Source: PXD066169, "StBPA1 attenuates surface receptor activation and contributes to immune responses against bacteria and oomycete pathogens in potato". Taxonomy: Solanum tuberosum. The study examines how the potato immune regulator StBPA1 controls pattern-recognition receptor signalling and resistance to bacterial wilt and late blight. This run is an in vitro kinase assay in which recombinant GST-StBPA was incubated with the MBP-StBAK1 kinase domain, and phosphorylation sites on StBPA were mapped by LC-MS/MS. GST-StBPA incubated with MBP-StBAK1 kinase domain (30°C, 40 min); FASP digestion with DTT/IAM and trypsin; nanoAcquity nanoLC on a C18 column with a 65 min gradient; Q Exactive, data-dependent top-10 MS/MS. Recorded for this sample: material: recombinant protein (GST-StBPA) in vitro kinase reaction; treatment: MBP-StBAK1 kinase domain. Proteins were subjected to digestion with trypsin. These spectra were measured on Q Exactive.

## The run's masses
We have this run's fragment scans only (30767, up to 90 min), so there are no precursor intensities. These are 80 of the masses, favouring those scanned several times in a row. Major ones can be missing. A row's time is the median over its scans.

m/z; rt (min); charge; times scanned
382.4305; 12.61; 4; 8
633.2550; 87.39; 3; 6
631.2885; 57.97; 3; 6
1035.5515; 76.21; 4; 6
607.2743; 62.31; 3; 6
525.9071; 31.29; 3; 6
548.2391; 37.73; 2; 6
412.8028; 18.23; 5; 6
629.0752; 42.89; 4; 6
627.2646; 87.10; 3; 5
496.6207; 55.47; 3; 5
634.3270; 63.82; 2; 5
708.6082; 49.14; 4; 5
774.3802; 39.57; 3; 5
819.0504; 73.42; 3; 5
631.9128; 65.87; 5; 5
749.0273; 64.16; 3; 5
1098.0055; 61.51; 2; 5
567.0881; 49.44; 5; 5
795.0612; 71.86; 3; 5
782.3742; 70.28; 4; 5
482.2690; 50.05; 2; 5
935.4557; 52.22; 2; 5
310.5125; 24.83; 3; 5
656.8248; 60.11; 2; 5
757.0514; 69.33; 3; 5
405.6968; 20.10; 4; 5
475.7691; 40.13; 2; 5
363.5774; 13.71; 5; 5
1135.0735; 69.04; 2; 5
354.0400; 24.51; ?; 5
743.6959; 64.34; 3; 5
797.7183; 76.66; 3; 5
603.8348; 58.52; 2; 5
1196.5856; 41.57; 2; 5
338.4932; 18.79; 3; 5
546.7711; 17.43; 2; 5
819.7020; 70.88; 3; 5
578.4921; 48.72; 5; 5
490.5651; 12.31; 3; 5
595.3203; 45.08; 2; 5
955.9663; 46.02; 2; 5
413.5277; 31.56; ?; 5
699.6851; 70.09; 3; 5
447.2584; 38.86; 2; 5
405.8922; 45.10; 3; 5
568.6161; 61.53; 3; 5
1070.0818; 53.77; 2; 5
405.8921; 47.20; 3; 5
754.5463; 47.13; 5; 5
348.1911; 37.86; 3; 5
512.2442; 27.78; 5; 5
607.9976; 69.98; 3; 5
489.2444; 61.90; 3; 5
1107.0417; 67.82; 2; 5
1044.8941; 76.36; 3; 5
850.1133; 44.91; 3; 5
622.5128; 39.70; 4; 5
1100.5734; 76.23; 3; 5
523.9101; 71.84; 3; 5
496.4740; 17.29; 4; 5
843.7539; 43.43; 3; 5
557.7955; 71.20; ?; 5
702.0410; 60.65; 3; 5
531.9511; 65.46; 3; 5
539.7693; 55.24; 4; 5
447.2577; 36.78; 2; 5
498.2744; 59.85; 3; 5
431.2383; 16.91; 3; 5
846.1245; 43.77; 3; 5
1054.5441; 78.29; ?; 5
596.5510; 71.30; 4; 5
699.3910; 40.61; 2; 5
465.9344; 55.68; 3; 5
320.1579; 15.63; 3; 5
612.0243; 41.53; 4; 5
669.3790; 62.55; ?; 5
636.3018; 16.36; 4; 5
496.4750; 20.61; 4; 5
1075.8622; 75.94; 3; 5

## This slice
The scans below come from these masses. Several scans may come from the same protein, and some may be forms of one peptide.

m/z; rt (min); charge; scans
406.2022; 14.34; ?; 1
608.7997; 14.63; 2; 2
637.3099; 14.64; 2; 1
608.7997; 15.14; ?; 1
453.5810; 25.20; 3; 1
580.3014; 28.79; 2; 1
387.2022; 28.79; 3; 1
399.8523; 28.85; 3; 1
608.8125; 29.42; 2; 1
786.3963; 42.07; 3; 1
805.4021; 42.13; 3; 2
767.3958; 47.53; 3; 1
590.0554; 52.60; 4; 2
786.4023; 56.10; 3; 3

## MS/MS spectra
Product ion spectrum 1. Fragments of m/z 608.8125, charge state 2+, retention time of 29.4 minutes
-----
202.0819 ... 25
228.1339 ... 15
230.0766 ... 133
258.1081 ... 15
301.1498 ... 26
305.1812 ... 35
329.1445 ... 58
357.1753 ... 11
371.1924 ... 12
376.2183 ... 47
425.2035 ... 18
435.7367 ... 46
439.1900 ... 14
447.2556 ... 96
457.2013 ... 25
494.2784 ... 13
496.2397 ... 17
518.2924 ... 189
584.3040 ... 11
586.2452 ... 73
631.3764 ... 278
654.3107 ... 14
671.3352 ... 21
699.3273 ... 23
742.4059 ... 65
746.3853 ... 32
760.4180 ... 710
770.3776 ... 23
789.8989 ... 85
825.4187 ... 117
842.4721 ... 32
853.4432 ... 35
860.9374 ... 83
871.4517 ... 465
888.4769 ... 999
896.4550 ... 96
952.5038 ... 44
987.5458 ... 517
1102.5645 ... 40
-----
Candidate: (+57.02)-GDVQELAAASAK (leaning) / GD(+57.02)VQELAAASAK (doubtful)
The doubt is over which residue is modified.
From: Nucleic acid binding protein (LOC102601596, M1CKN2)
Peaks accounted for (best match):
202.0819 a2
228.1339 internal-VQ
230.0766 b2
258.1081 internal-QE
301.1498 a3
305.1812 y3
329.1445 b3
357.1753 internal-VQE
371.1924 internal-QEL
376.2183 y4
435.7367 y9-H2O 2+
439.1900 b4-H2O
447.2556 y5
457.2013 b4
494.2784 y10 2+
518.2924 y6
586.2452 b5
631.3764 y7
671.3352 a6
699.3273 b6
742.4059 y8-H2O
760.4180 y8
871.4517 y9-NH3
888.4769 y9
987.5458 y10
1102.5645 y11

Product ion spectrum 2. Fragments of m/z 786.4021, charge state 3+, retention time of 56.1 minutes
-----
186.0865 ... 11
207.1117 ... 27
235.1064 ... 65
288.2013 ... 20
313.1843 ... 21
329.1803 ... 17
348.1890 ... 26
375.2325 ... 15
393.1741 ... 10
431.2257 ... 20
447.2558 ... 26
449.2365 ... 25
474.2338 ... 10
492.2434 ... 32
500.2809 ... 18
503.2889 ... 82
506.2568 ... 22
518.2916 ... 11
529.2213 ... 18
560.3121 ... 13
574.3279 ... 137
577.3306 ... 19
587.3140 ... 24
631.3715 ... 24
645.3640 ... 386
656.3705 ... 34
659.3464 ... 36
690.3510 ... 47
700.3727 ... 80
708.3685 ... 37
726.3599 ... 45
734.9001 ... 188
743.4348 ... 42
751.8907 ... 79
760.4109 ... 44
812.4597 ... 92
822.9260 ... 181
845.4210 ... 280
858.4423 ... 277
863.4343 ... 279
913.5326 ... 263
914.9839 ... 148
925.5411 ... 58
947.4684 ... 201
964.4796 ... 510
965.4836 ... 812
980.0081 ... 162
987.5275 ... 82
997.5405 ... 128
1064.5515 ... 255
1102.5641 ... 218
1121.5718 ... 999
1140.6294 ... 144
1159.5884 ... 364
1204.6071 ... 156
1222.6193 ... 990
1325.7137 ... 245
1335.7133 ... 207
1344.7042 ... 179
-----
Candidate: GDVQELAAASAK(+57.02)GDVQELAAASAK (fairly confident)
From: Nucleic acid binding protein (LOC102601596, M1CKN2)
Peaks accounted for:
447.2558 y5
500.2809 y6-H2O
518.2916 y6
529.2213 b5
631.3715 y7
708.3685 y14 2+
726.3599 b15-H2O 2+
751.8907 y15 2+
760.4109 y8
822.9260 y17 2+
858.4423 y18 2+
914.9839 y19 2+
947.4684 b19-NH3 2+
987.5275 y10
1102.5641 y11
1159.5884 y12
1344.7042 y13

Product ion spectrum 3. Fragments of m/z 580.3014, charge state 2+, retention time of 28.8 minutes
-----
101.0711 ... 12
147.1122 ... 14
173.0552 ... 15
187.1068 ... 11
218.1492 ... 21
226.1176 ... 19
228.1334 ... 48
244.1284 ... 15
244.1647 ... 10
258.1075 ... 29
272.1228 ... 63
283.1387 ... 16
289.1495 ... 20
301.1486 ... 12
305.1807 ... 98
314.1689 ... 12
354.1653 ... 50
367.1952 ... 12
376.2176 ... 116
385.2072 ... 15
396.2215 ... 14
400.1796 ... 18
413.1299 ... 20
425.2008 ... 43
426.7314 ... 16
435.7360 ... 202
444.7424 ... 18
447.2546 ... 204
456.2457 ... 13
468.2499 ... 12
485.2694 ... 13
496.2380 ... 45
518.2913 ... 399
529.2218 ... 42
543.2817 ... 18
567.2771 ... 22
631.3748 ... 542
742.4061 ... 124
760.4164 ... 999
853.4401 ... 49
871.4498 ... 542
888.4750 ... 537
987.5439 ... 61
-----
Compared with scan 2, this peptide measures about 1197.60 Da lighter. Recurring here: scan 2's b5, y5, y6, y7, y8 and y10. Moved by the same mass: that scan's y13 to 147.1122 (y1 here).
Candidate: GDVQELAAASAK (confident)
From: Nucleic acid binding protein (LOC102601596, M1CKN2)
Peaks accounted for:
101.0711 immonium Q
147.1122 y1
173.0552 b2
218.1492 y2
228.1334 internal-VQ
244.1284 a3
258.1075 internal-QE
272.1228 b3
301.1486 internal-AAAS
305.1807 y3
314.1689 internal-ELA
376.2176 y4
385.2072 internal-ELAA
400.1796 b4
435.7360 y9-H2O 2+
444.7424 y9 2+
447.2546 y5
485.2694 y10-H2O 2+
518.2913 y6
529.2218 b5
631.3748 y7
742.4061 y8-H2O
760.4164 y8
871.4498 y9-NH3
888.4750 y9
987.5439 y10

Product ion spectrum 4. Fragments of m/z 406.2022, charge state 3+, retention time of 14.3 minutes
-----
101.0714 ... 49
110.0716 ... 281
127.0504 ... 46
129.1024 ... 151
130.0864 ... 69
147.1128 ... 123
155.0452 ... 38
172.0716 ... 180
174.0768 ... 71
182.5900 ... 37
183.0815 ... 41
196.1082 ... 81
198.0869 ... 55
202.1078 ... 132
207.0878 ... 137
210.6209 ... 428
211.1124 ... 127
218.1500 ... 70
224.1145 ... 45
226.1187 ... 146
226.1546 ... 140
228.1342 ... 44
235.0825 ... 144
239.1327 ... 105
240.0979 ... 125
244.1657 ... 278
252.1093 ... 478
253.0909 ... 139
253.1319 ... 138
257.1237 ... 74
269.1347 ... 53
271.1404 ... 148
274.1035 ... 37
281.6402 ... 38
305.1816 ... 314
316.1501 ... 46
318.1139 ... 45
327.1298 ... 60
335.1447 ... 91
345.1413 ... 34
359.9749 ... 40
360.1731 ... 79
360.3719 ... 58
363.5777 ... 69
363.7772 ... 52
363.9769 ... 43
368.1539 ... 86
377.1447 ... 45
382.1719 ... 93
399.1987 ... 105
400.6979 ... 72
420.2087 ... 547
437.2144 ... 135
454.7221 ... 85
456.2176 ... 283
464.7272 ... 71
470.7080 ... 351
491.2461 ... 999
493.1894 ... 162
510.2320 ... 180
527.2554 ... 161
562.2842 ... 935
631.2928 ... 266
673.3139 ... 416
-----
Candidate: GNVQQQAADSAK (confident)
From: Nucleic acid binding protein (LOC102601596, M1CKN2)
Peaks accounted for:
101.0714 immonium Q
129.1024 y1-H2O
130.0864 y1-NH3
147.1128 y1
155.0452 b2-NH3
172.0716 b2
218.1500 y2
228.1342 internal-VQ
253.1319 b3-H2O
257.1237 internal-QQ
271.1404 b3
274.1035 internal-ADS
305.1816 y3
345.1413 internal-AADS
382.1719 b4-NH3
399.1987 b4
400.6979 y8-H2O 2+
420.2087 y4
456.2176 internal-QQQA
464.7272 y9-H2O 2+
491.2461 y5
510.2320 b5-NH3
527.2554 b5
562.2842 y6
673.3139 y7-NH3

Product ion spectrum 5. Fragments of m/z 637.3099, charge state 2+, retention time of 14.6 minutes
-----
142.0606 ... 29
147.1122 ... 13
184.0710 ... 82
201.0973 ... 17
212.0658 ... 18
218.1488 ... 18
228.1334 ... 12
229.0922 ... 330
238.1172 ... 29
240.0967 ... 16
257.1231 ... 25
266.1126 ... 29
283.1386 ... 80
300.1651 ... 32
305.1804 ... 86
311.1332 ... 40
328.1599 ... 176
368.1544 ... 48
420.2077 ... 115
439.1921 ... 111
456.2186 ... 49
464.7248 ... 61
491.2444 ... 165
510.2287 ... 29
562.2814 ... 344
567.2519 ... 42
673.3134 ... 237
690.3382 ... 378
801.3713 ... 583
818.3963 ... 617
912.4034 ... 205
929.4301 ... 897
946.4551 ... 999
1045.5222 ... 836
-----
Candidate: none found

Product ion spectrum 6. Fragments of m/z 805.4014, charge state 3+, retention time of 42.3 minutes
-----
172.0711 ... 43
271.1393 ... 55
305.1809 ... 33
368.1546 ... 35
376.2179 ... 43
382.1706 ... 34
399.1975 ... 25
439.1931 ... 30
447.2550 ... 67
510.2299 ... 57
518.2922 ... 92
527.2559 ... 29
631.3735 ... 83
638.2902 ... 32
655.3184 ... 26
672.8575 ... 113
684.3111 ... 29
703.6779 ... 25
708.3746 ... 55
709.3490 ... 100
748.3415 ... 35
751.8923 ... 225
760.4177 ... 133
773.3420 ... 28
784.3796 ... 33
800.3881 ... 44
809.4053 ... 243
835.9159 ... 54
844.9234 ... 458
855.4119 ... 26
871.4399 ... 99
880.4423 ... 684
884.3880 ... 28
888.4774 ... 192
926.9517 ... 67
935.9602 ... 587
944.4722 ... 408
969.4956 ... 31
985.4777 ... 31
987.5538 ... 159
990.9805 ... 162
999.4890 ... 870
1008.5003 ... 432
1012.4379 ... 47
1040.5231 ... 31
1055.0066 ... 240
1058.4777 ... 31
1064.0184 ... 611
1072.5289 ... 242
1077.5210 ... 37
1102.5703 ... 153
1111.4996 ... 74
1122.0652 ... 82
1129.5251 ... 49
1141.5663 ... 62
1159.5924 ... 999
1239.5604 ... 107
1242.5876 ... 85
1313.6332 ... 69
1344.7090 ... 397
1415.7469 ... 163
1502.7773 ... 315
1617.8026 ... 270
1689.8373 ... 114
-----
Relative to scan 4, this peptide measures about 1197.60 Da heavier. The peaks in common include scan 4's b2, b3, b4, b5 and y3. Moved by the same mass: that scan's y1 to 1344.7090 (y13 here), y2 to 1415.7469 (y14 here), y4 to 1617.8026 (y16 here).
Candidate: GNVQQQAADSAK(+57.02)GDVQELAAASAK (fairly confident)
From: Nucleic acid binding protein (LOC102601596, M1CKN2)
Peaks accounted for:
172.0711 b2
271.1393 b3
305.1809 y3
376.2179 y4
382.1706 b4-NH3
399.1975 b4
447.2550 y5
510.2299 b5-NH3
518.2922 y6
527.2559 b5
631.3735 y7
638.2902 b6-NH3
655.3184 b6
672.8575 y13 2+
708.3746 y14 2+
751.8923 y15 2+
760.4177 y8
809.4053 y16 2+
835.9159 y17-H2O 2+
844.9234 y17 2+
880.4423 y18 2+
888.4774 y9
935.9602 y19-NH3 2+
944.4722 y19 2+
999.4890 y20-H2O 2+
1008.5003 y20 2+
1064.0184 y21-NH3 2+
1072.5289 y21 2+
1102.5703 y11
1122.0652 y22 2+
1159.5924 y12
1344.7090 y13
1415.7469 y14
1502.7773 y15
1617.8026 y16

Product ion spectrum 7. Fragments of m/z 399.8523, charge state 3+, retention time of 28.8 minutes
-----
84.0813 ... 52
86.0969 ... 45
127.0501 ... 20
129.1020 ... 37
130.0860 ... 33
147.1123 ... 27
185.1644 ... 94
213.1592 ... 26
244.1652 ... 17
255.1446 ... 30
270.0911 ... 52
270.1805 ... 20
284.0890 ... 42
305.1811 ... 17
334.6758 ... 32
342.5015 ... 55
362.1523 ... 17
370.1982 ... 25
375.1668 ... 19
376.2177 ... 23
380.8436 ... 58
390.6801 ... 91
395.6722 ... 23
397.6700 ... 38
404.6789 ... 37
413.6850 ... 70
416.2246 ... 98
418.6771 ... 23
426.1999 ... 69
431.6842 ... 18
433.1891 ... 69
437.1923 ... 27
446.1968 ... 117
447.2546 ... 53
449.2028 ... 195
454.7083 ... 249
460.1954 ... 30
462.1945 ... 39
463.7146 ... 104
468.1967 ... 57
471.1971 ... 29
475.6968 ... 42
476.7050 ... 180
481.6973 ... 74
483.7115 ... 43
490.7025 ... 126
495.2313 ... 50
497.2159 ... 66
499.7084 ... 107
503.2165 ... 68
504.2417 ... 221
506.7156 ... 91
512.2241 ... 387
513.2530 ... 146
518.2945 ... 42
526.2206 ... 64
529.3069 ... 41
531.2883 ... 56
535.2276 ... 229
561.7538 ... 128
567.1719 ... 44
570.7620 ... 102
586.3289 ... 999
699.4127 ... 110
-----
Relative to scan 3, this peptide measures about 37.95 Da heavier. Recurring here: scan 3's y1, y3, y4, y5 and y6. Moved by the same mass, divided by the ion's charge: that scan's b5 to 567.1719, y9 2+ to 463.7146.
Candidate: GDVQELAAASAK with a calcium ion in place of two protons (+37.947 Da) (unlocalised) (fairly confident)
From: Nucleic acid binding protein (LOC102601596, M1CKN2)
Peaks accounted for:
84.0813 immonium K-NH3
86.0969 immonium L/I
129.1020 y1-H2O
130.0860 y1-NH3
147.1123 y1
305.1811 y3
342.5015 y10 3+
376.2177 y4
380.8436 y11 3+
390.6801 y8-H2O 2+
447.2546 y5
454.7083 y9-H2O 2+
463.7146 y9 2+
504.2417 y10-H2O 2+
513.2530 y10 2+
518.2945 y6
561.7538 y11-H2O 2+
567.1719 b5
570.7620 y11 2+

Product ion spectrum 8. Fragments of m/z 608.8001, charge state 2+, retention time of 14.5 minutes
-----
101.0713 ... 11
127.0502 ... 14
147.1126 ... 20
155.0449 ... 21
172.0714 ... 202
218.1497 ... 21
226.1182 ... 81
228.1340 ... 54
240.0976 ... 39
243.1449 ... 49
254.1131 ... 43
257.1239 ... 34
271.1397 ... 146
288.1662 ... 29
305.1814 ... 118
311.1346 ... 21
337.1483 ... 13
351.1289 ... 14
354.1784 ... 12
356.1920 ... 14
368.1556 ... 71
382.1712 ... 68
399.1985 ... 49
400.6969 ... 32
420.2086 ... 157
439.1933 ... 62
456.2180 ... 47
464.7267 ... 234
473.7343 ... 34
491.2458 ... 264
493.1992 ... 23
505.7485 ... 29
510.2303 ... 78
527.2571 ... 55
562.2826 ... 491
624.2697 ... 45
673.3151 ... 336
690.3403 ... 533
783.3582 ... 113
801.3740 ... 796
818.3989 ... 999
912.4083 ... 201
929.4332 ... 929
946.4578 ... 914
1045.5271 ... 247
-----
The same neutral mass as scan 4, at another charge and at about the same time. The peaks in common include that scan's b4, b5, y1, y2, y3, y4, y5 and y6.
Candidate: GNVQQQAADSAK (confident)
From: Nucleic acid binding protein (LOC102601596, M1CKN2)
Peaks accounted for:
101.0713 immonium Q
147.1126 y1
155.0449 b2-NH3
172.0714 b2
218.1497 y2
228.1340 internal-VQ
243.1449 a3
254.1131 b3-NH3
257.1239 internal-QQ
271.1397 b3
305.1814 y3
356.1920 internal-VQQ
382.1712 b4-NH3
399.1985 b4
400.6969 y8-H2O 2+
420.2086 y4
456.2180 internal-QQQA
464.7267 y9-H2O 2+
473.7343 y9 2+
491.2458 y5
510.2303 b5-NH3
527.2571 b5
562.2826 y6
673.3151 y7-NH3
690.3403 y7
801.3740 y8-NH3
818.3989 y8
912.4083 b9
929.4332 y9-NH3
946.4578 y9
1045.5271 y10

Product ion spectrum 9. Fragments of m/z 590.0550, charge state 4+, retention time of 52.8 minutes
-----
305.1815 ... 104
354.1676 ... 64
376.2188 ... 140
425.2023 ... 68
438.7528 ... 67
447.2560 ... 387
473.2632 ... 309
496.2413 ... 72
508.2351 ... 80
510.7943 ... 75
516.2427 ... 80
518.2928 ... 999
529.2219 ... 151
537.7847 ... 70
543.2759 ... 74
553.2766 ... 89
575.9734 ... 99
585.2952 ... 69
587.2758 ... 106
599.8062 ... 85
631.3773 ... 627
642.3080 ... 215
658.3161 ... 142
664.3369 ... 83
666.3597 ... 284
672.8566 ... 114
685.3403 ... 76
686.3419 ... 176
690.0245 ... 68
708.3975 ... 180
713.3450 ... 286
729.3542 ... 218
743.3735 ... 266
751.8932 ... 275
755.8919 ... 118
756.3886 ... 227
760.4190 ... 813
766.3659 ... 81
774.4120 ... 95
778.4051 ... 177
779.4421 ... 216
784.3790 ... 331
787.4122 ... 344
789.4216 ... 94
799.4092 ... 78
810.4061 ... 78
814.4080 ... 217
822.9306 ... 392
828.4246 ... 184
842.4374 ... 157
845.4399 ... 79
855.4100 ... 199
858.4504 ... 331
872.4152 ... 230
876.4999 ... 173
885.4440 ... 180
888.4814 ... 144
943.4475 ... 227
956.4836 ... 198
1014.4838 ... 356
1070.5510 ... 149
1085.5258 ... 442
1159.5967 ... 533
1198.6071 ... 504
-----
The same neutral mass as scan 2, at another charge, but 3 min earlier. The peaks in common include scan 2's y5, y6, y7, y8, y12, y15 2+, y17 2+ and y18 2+.
Candidate: GDVQELAAASAK(+57.02)GDVQELAAASAK (leaning)
From: Nucleic acid binding protein (LOC102601596, M1CKN2), if the peptide is right
Peaks accounted for:
305.1815 y3
376.2188 y4
447.2560 y5
518.2928 y6
529.2219 b5
543.2759 y11-NH3 2+
599.8062 b12 2+
631.3773 y7
642.3080 b6
672.8566 y13 2+
713.3450 b7
743.3735 y15-NH3 2+
751.8932 y15 2+
756.3886 a8
760.4190 y8
766.3659 b8-H2O
778.4051 y16-H2O 2+
784.3790 b8
787.4122 y16 2+
822.9306 y17 2+
858.4504 y18 2+
888.4814 y9
1159.5967 y12
1198.6071 b12

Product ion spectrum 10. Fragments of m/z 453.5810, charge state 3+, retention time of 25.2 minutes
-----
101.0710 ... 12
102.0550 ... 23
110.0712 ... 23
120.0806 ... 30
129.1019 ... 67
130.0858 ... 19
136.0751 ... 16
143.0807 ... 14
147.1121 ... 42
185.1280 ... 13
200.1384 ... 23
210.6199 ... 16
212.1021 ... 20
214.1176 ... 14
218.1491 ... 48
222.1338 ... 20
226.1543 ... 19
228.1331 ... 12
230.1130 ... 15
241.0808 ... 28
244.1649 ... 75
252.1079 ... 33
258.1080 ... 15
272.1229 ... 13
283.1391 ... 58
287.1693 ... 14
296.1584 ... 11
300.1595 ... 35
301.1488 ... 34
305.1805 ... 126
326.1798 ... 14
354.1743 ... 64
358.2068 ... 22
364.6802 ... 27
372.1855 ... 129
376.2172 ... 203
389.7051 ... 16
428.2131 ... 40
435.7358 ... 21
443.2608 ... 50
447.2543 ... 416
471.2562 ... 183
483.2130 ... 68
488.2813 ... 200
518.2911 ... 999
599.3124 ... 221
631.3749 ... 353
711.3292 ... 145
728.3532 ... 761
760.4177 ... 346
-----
Against scan 3, this peptide measures about 199.13 Da heavier. Shared peaks include that scan's y1, y2, y3, y4, y5, y6, y7 and y8. Shifted by that mass: scan 3's b2 to 372.1855 (b4 here), b3 to 471.2562 (b5 here), b4 to 599.3124 (b6 here), b5 to 728.3532 (b7 here).
Candidate: AKGDVQELAAASAK (confident)
From: Nucleic acid binding protein (LOC102601596, M1CKN2)
Peaks accounted for:
101.0710 immonium Q
102.0550 immonium E
120.0806 b3-H2O 2+
129.1019 y1-H2O
130.0858 y1-NH3
143.0807 internal-AA
147.1121 y1
185.1280 internal-LA
200.1384 b2
212.1021 internal-AAS-H2O
214.1176 internal-AAA
218.1491 y2
228.1331 internal-VQ
230.1130 internal-AAS
258.1080 internal-QE
272.1229 internal-GDV
287.1693 y3-H2O
300.1595 b6 2+
301.1488 internal-KGD
305.1805 y3
354.1743 b4-H2O
358.2068 y4-H2O
364.6802 b7 2+
372.1855 b4
376.2172 y4
435.7358 y9-H2O 2+
443.2608 a5
447.2543 y5
471.2562 b5
518.2911 y6
599.3124 b6
631.3749 y7
711.3292 b7-NH3
728.3532 b7
760.4177 y8

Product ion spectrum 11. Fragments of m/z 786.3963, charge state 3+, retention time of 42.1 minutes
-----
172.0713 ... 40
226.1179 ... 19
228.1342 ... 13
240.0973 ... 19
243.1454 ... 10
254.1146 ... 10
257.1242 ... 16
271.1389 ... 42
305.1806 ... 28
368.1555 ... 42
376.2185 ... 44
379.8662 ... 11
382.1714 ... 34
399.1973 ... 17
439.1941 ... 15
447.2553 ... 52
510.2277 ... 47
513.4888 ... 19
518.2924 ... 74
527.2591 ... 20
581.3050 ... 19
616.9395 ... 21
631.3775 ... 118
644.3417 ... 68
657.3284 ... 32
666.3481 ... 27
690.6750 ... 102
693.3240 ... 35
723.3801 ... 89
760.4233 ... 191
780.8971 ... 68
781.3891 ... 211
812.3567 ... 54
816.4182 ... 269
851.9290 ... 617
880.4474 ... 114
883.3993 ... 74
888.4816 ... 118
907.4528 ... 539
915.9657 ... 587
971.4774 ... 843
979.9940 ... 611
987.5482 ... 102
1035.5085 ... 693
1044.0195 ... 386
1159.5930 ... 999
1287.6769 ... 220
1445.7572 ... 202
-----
Relative to scan 6, this peptide measures about 57.02 Da lighter. Shared peaks include that scan's y3, y4, y5, y6, y7, y8, y9 and y12. Moved by the same mass, divided by the ion's charge: that scan's y13 to 1287.6769, y13 2+ to 644.3417, y15 to 1445.7572, y15 2+ to 723.3801, y16 2+ to 780.8971.
Candidate: GNVQQQAADSAKGDVQELAAASAK (confident)
From: Nucleic acid binding protein (LOC102601596, M1CKN2)
Peaks accounted for:
172.0713 b2
228.1342 internal-VQ
243.1454 a3
254.1146 b3-NH3
257.1242 internal-QQ
271.1389 b3
305.1806 y3
376.2185 y4
382.1714 b4-NH3
399.1973 b4
447.2553 y5
510.2277 b5-NH3
518.2924 y6
527.2591 b5
631.3775 y7
644.3417 y13 2+
723.3801 y15 2+
760.4233 y8
780.8971 y16 2+
816.4182 y17 2+
851.9290 y18 2+
888.4816 y9
907.4528 y19-NH3 2+
915.9657 y19 2+
971.4774 y20-NH3 2+
979.9940 y20 2+
987.5482 y10
1035.5085 y21-NH3 2+
1044.0195 y21 2+
1159.5930 y12
1287.6769 y13
1445.7572 y15

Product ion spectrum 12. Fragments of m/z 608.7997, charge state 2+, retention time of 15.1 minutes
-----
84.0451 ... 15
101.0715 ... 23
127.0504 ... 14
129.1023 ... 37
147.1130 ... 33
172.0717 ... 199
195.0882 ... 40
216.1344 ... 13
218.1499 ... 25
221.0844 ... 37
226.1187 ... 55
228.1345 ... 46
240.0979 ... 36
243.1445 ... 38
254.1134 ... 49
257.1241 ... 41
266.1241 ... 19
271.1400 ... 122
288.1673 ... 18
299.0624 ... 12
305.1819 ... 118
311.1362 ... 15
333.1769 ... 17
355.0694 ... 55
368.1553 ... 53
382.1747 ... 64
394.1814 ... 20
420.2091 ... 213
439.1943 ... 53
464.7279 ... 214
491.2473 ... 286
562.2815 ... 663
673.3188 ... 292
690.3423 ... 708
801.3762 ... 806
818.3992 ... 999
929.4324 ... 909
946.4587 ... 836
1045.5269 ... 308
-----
The same neutral mass as scan 4, in a different charge state. Recurring here: scan 4's b2, b3, y1, y2, y3, y4, y5 and y6.
Candidate: GNVQQQAADSAK (confident)
From: Nucleic acid binding protein (LOC102601596, M1CKN2)
Peaks accounted for:
84.0451 immonium Q-NH3
101.0715 immonium Q
129.1023 y1-H2O
147.1130 y1
172.0717 b2
218.1499 y2
228.1345 internal-VQ
243.1445 a3
254.1134 b3-NH3
257.1241 internal-QQ
271.1400 b3
305.1819 y3
382.1747 b4-NH3
420.2091 y4
464.7279 y9-H2O 2+
491.2473 y5
562.2815 y6
673.3188 y7-NH3
690.3423 y7
801.3762 y8-NH3
818.3992 y8
929.4324 y9-NH3
946.4587 y9
1045.5269 y10

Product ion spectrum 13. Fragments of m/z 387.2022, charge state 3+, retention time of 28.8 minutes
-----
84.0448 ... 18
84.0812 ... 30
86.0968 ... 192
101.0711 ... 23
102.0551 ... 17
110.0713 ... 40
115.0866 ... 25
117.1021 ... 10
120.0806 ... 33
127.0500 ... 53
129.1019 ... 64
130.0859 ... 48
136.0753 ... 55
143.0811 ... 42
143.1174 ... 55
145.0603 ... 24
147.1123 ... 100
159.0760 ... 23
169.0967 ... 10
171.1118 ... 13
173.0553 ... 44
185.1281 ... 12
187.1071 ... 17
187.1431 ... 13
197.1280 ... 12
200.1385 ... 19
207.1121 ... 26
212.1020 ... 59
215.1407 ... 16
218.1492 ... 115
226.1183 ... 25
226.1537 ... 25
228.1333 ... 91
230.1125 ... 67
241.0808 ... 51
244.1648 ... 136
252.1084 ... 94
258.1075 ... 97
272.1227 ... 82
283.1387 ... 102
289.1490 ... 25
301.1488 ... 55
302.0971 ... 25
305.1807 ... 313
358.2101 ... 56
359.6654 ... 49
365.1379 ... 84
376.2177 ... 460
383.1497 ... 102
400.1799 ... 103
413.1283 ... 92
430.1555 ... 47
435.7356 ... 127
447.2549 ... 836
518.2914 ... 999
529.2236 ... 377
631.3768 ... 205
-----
Same neutral mass as scan 3, in a different charge state and at about the same time. Recurring here: that scan's b5, y1, y2, y3, y4, y5, y6 and y7.
Candidate: GDVQELAAASAK (confident)
From: Nucleic acid binding protein (LOC102601596, M1CKN2)
Peaks accounted for:
84.0448 immonium E-H2O
84.0812 immonium K-NH3
86.0968 immonium L/I
101.0711 immonium Q
102.0551 immonium E
115.0866 internal-AA-CO
129.1019 y1-H2O
130.0859 y1-NH3
143.0811 internal-AA
145.0603 a2
147.1123 y1
159.0760 internal-AS
173.0553 b2
185.1281 internal-LA
200.1385 y2-H2O
212.1020 internal-AAS-H2O
218.1492 y2
228.1333 internal-VQ
230.1125 internal-AAS
258.1075 internal-QE
272.1227 b3
301.1488 internal-AAAS
305.1807 y3
358.2101 y4-H2O
376.2177 y4
400.1799 b4
435.7356 y9-H2O 2+
447.2549 y5
518.2914 y6
529.2236 b5
631.3768 y7

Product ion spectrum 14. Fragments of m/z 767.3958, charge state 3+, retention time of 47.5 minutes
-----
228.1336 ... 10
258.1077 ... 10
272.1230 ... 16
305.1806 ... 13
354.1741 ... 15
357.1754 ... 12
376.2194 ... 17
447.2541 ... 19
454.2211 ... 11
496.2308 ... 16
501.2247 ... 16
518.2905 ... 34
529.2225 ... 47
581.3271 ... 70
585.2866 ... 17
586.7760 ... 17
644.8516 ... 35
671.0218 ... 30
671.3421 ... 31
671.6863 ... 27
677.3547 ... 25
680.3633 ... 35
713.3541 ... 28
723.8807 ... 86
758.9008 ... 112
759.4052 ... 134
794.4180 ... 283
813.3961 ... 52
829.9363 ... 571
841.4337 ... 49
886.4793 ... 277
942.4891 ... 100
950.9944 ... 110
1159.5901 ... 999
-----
Against scan 2, this peptide measures about 57.02 Da lighter. Shared peaks include that scan's b5, y5, y6 and y12. Moved by the same mass, divided by the ion's charge: scan 2's y17 2+ to 794.4180, y18 2+ to 829.9363, y19 2+ to 886.4793.
Candidate: GDVQELAAASAKGDVQELAAASAK (fairly confident)
From: Nucleic acid binding protein (LOC102601596, M1CKN2)
Peaks accounted for:
228.1336 internal-VQ
258.1077 internal-QE
272.1230 b3
305.1806 y3
357.1754 internal-VQE
376.2194 y4
447.2541 y5
501.2247 a5
518.2905 y6
529.2225 b5
758.9008 y16 2+
759.4052 y16 2+ M+1
794.4180 y17 2+
829.9363 y18 2+
886.4793 y19 2+
942.4891 y20-NH3 2+
950.9944 y20 2+
1159.5901 y12

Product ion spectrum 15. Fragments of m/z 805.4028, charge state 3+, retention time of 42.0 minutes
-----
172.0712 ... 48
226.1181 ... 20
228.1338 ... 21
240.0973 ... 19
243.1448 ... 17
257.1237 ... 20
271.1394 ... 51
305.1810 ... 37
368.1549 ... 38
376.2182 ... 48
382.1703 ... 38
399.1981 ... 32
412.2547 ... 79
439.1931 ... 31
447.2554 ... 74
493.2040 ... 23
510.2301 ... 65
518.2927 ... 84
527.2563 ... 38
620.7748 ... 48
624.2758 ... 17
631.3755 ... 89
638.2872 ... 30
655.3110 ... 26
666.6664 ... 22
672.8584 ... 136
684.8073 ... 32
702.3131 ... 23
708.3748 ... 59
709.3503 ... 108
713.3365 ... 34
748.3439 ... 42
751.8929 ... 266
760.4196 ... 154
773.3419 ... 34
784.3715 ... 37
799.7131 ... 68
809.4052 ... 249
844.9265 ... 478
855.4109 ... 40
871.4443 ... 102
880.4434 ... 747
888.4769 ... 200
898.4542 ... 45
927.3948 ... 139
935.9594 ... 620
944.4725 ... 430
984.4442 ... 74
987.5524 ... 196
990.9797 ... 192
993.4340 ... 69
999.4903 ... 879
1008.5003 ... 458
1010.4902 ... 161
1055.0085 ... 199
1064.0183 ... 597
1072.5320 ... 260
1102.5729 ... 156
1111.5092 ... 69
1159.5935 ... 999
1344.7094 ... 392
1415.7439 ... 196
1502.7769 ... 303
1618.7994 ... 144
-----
The same precursor as scan 6 and at about the same time. Recurring here: scan 6's y15, y15 2+, y16 2+, y17 2+, y18 2+, y19 2+, y20 2+ and y21 2+.
Candidate: GNVQQQAADSAK(+57.02)GDVQELAAASAK (fairly confident)
From: Nucleic acid binding protein (LOC102601596, M1CKN2)
Peaks accounted for:
172.0712 b2
228.1338 internal-VQ
243.1448 a3
257.1237 internal-QQ
271.1394 b3
305.1810 y3
376.2182 y4
382.1703 b4-NH3
399.1981 b4
447.2554 y5
510.2301 b5-NH3
518.2927 y6
527.2563 b5
631.3755 y7
638.2872 b6-NH3
655.3110 b6
672.8584 y13 2+
708.3748 y14 2+
751.8929 y15 2+
760.4196 y8
809.4052 y16 2+
844.9265 y17 2+
871.4443 y9-NH3
880.4434 y18 2+
888.4769 y9
935.9594 y19-NH3 2+
944.4725 y19 2+
987.5524 y10
999.4903 y20-H2O 2+
1008.5003 y20 2+
1064.0183 y21-NH3 2+
1072.5320 y21 2+
1102.5729 y11
1159.5935 y12
1344.7094 y13
1415.7439 y14
1502.7769 y15

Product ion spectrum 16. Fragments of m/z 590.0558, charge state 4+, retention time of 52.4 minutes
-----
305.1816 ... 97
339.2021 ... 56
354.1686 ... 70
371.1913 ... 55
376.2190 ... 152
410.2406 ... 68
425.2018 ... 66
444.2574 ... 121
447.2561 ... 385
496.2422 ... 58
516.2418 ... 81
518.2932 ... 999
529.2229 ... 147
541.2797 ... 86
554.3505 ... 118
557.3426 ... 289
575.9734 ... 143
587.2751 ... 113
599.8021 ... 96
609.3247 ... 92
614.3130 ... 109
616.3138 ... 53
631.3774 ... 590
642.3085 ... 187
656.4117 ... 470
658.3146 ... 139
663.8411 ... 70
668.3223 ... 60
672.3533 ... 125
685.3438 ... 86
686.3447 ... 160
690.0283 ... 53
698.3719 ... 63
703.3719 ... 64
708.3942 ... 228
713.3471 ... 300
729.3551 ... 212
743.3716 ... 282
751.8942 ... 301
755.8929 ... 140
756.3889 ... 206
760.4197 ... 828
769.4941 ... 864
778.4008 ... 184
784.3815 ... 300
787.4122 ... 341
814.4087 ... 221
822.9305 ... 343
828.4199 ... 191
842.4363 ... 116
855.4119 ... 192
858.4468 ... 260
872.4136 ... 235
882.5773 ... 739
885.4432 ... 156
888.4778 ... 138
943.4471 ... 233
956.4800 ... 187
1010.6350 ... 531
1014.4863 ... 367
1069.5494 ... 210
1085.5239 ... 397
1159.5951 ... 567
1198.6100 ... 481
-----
The same neutral mass as scan 2, in a different charge state, but 4 min earlier. The peaks in common include scan 2's y5, y6, y7, y8, y12, y15 2+, y17 2+ and y18 2+.
Candidate: GDVQELAAASAK(+57.02)GDVQELAAASAK (leaning)
From: Nucleic acid binding protein (LOC102601596, M1CKN2), if the peptide is right
Peaks accounted for:
305.1816 y3
371.1913 internal-QEL
376.2190 y4
447.2561 y5
518.2932 y6
529.2229 b5
599.8021 b12 2+
614.3130 a6
631.3774 y7
642.3085 b6
713.3471 b7
751.8942 y15 2+
756.3889 a8
760.4197 y8
778.4008 y16-H2O 2+
784.3815 b8
787.4122 y16 2+
822.9305 y17 2+
858.4468 y18 2+
888.4778 y9
1159.5951 y12
1198.6100 b12

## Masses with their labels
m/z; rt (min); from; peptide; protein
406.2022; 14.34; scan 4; GNVQQQAADSAK; Nucleic acid binding protein (M1CKN2)
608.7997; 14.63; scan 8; GNVQQQAADSAK; Nucleic acid binding protein (M1CKN2)
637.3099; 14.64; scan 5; unknown; -
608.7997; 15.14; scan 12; GNVQQQAADSAK; Nucleic acid binding protein (M1CKN2)
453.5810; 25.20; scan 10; AKGDVQELAAASAK; Nucleic acid binding protein (M1CKN2)
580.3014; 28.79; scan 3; GDVQELAAASAK; Nucleic acid binding protein (M1CKN2)
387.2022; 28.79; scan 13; GDVQELAAASAK; Nucleic acid binding protein (M1CKN2)
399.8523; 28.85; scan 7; GDVQELAAASAK + a calcium ion in place of two protons (+37.947 Da) (site open); Nucleic acid binding protein (M1CKN2)
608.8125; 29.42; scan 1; (+57.02)-GDVQELAAASAK (site uncertain); Nucleic acid binding protein (M1CKN2)
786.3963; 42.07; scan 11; GNVQQQAADSAKGDVQELAAASAK; Nucleic acid binding protein (M1CKN2)
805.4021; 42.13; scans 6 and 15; GNVQQQAADSAK(+57.02)GDVQELAAASAK; Nucleic acid binding protein (M1CKN2)
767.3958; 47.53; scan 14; GDVQELAAASAKGDVQELAAASAK; Nucleic acid binding protein (M1CKN2)
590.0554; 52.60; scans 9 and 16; GDVQELAAASAK(+57.02)GDVQELAAASAK (uncertain); Nucleic acid binding protein (M1CKN2), if the peptide is right
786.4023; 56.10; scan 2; GDVQELAAASAK(+57.02)GDVQELAAASAK; Nucleic acid binding protein (M1CKN2)

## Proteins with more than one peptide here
- Scans 1, 2, 3, 4, 6, 7, 8, 10, 11, 12, 13, 14 and 15: 5 peptides of Nucleic acid binding protein (LOC102601596, M1CKN2). These scans cover residues 259-294 of its 340 residues. Scans 9 and 16 may belong here too.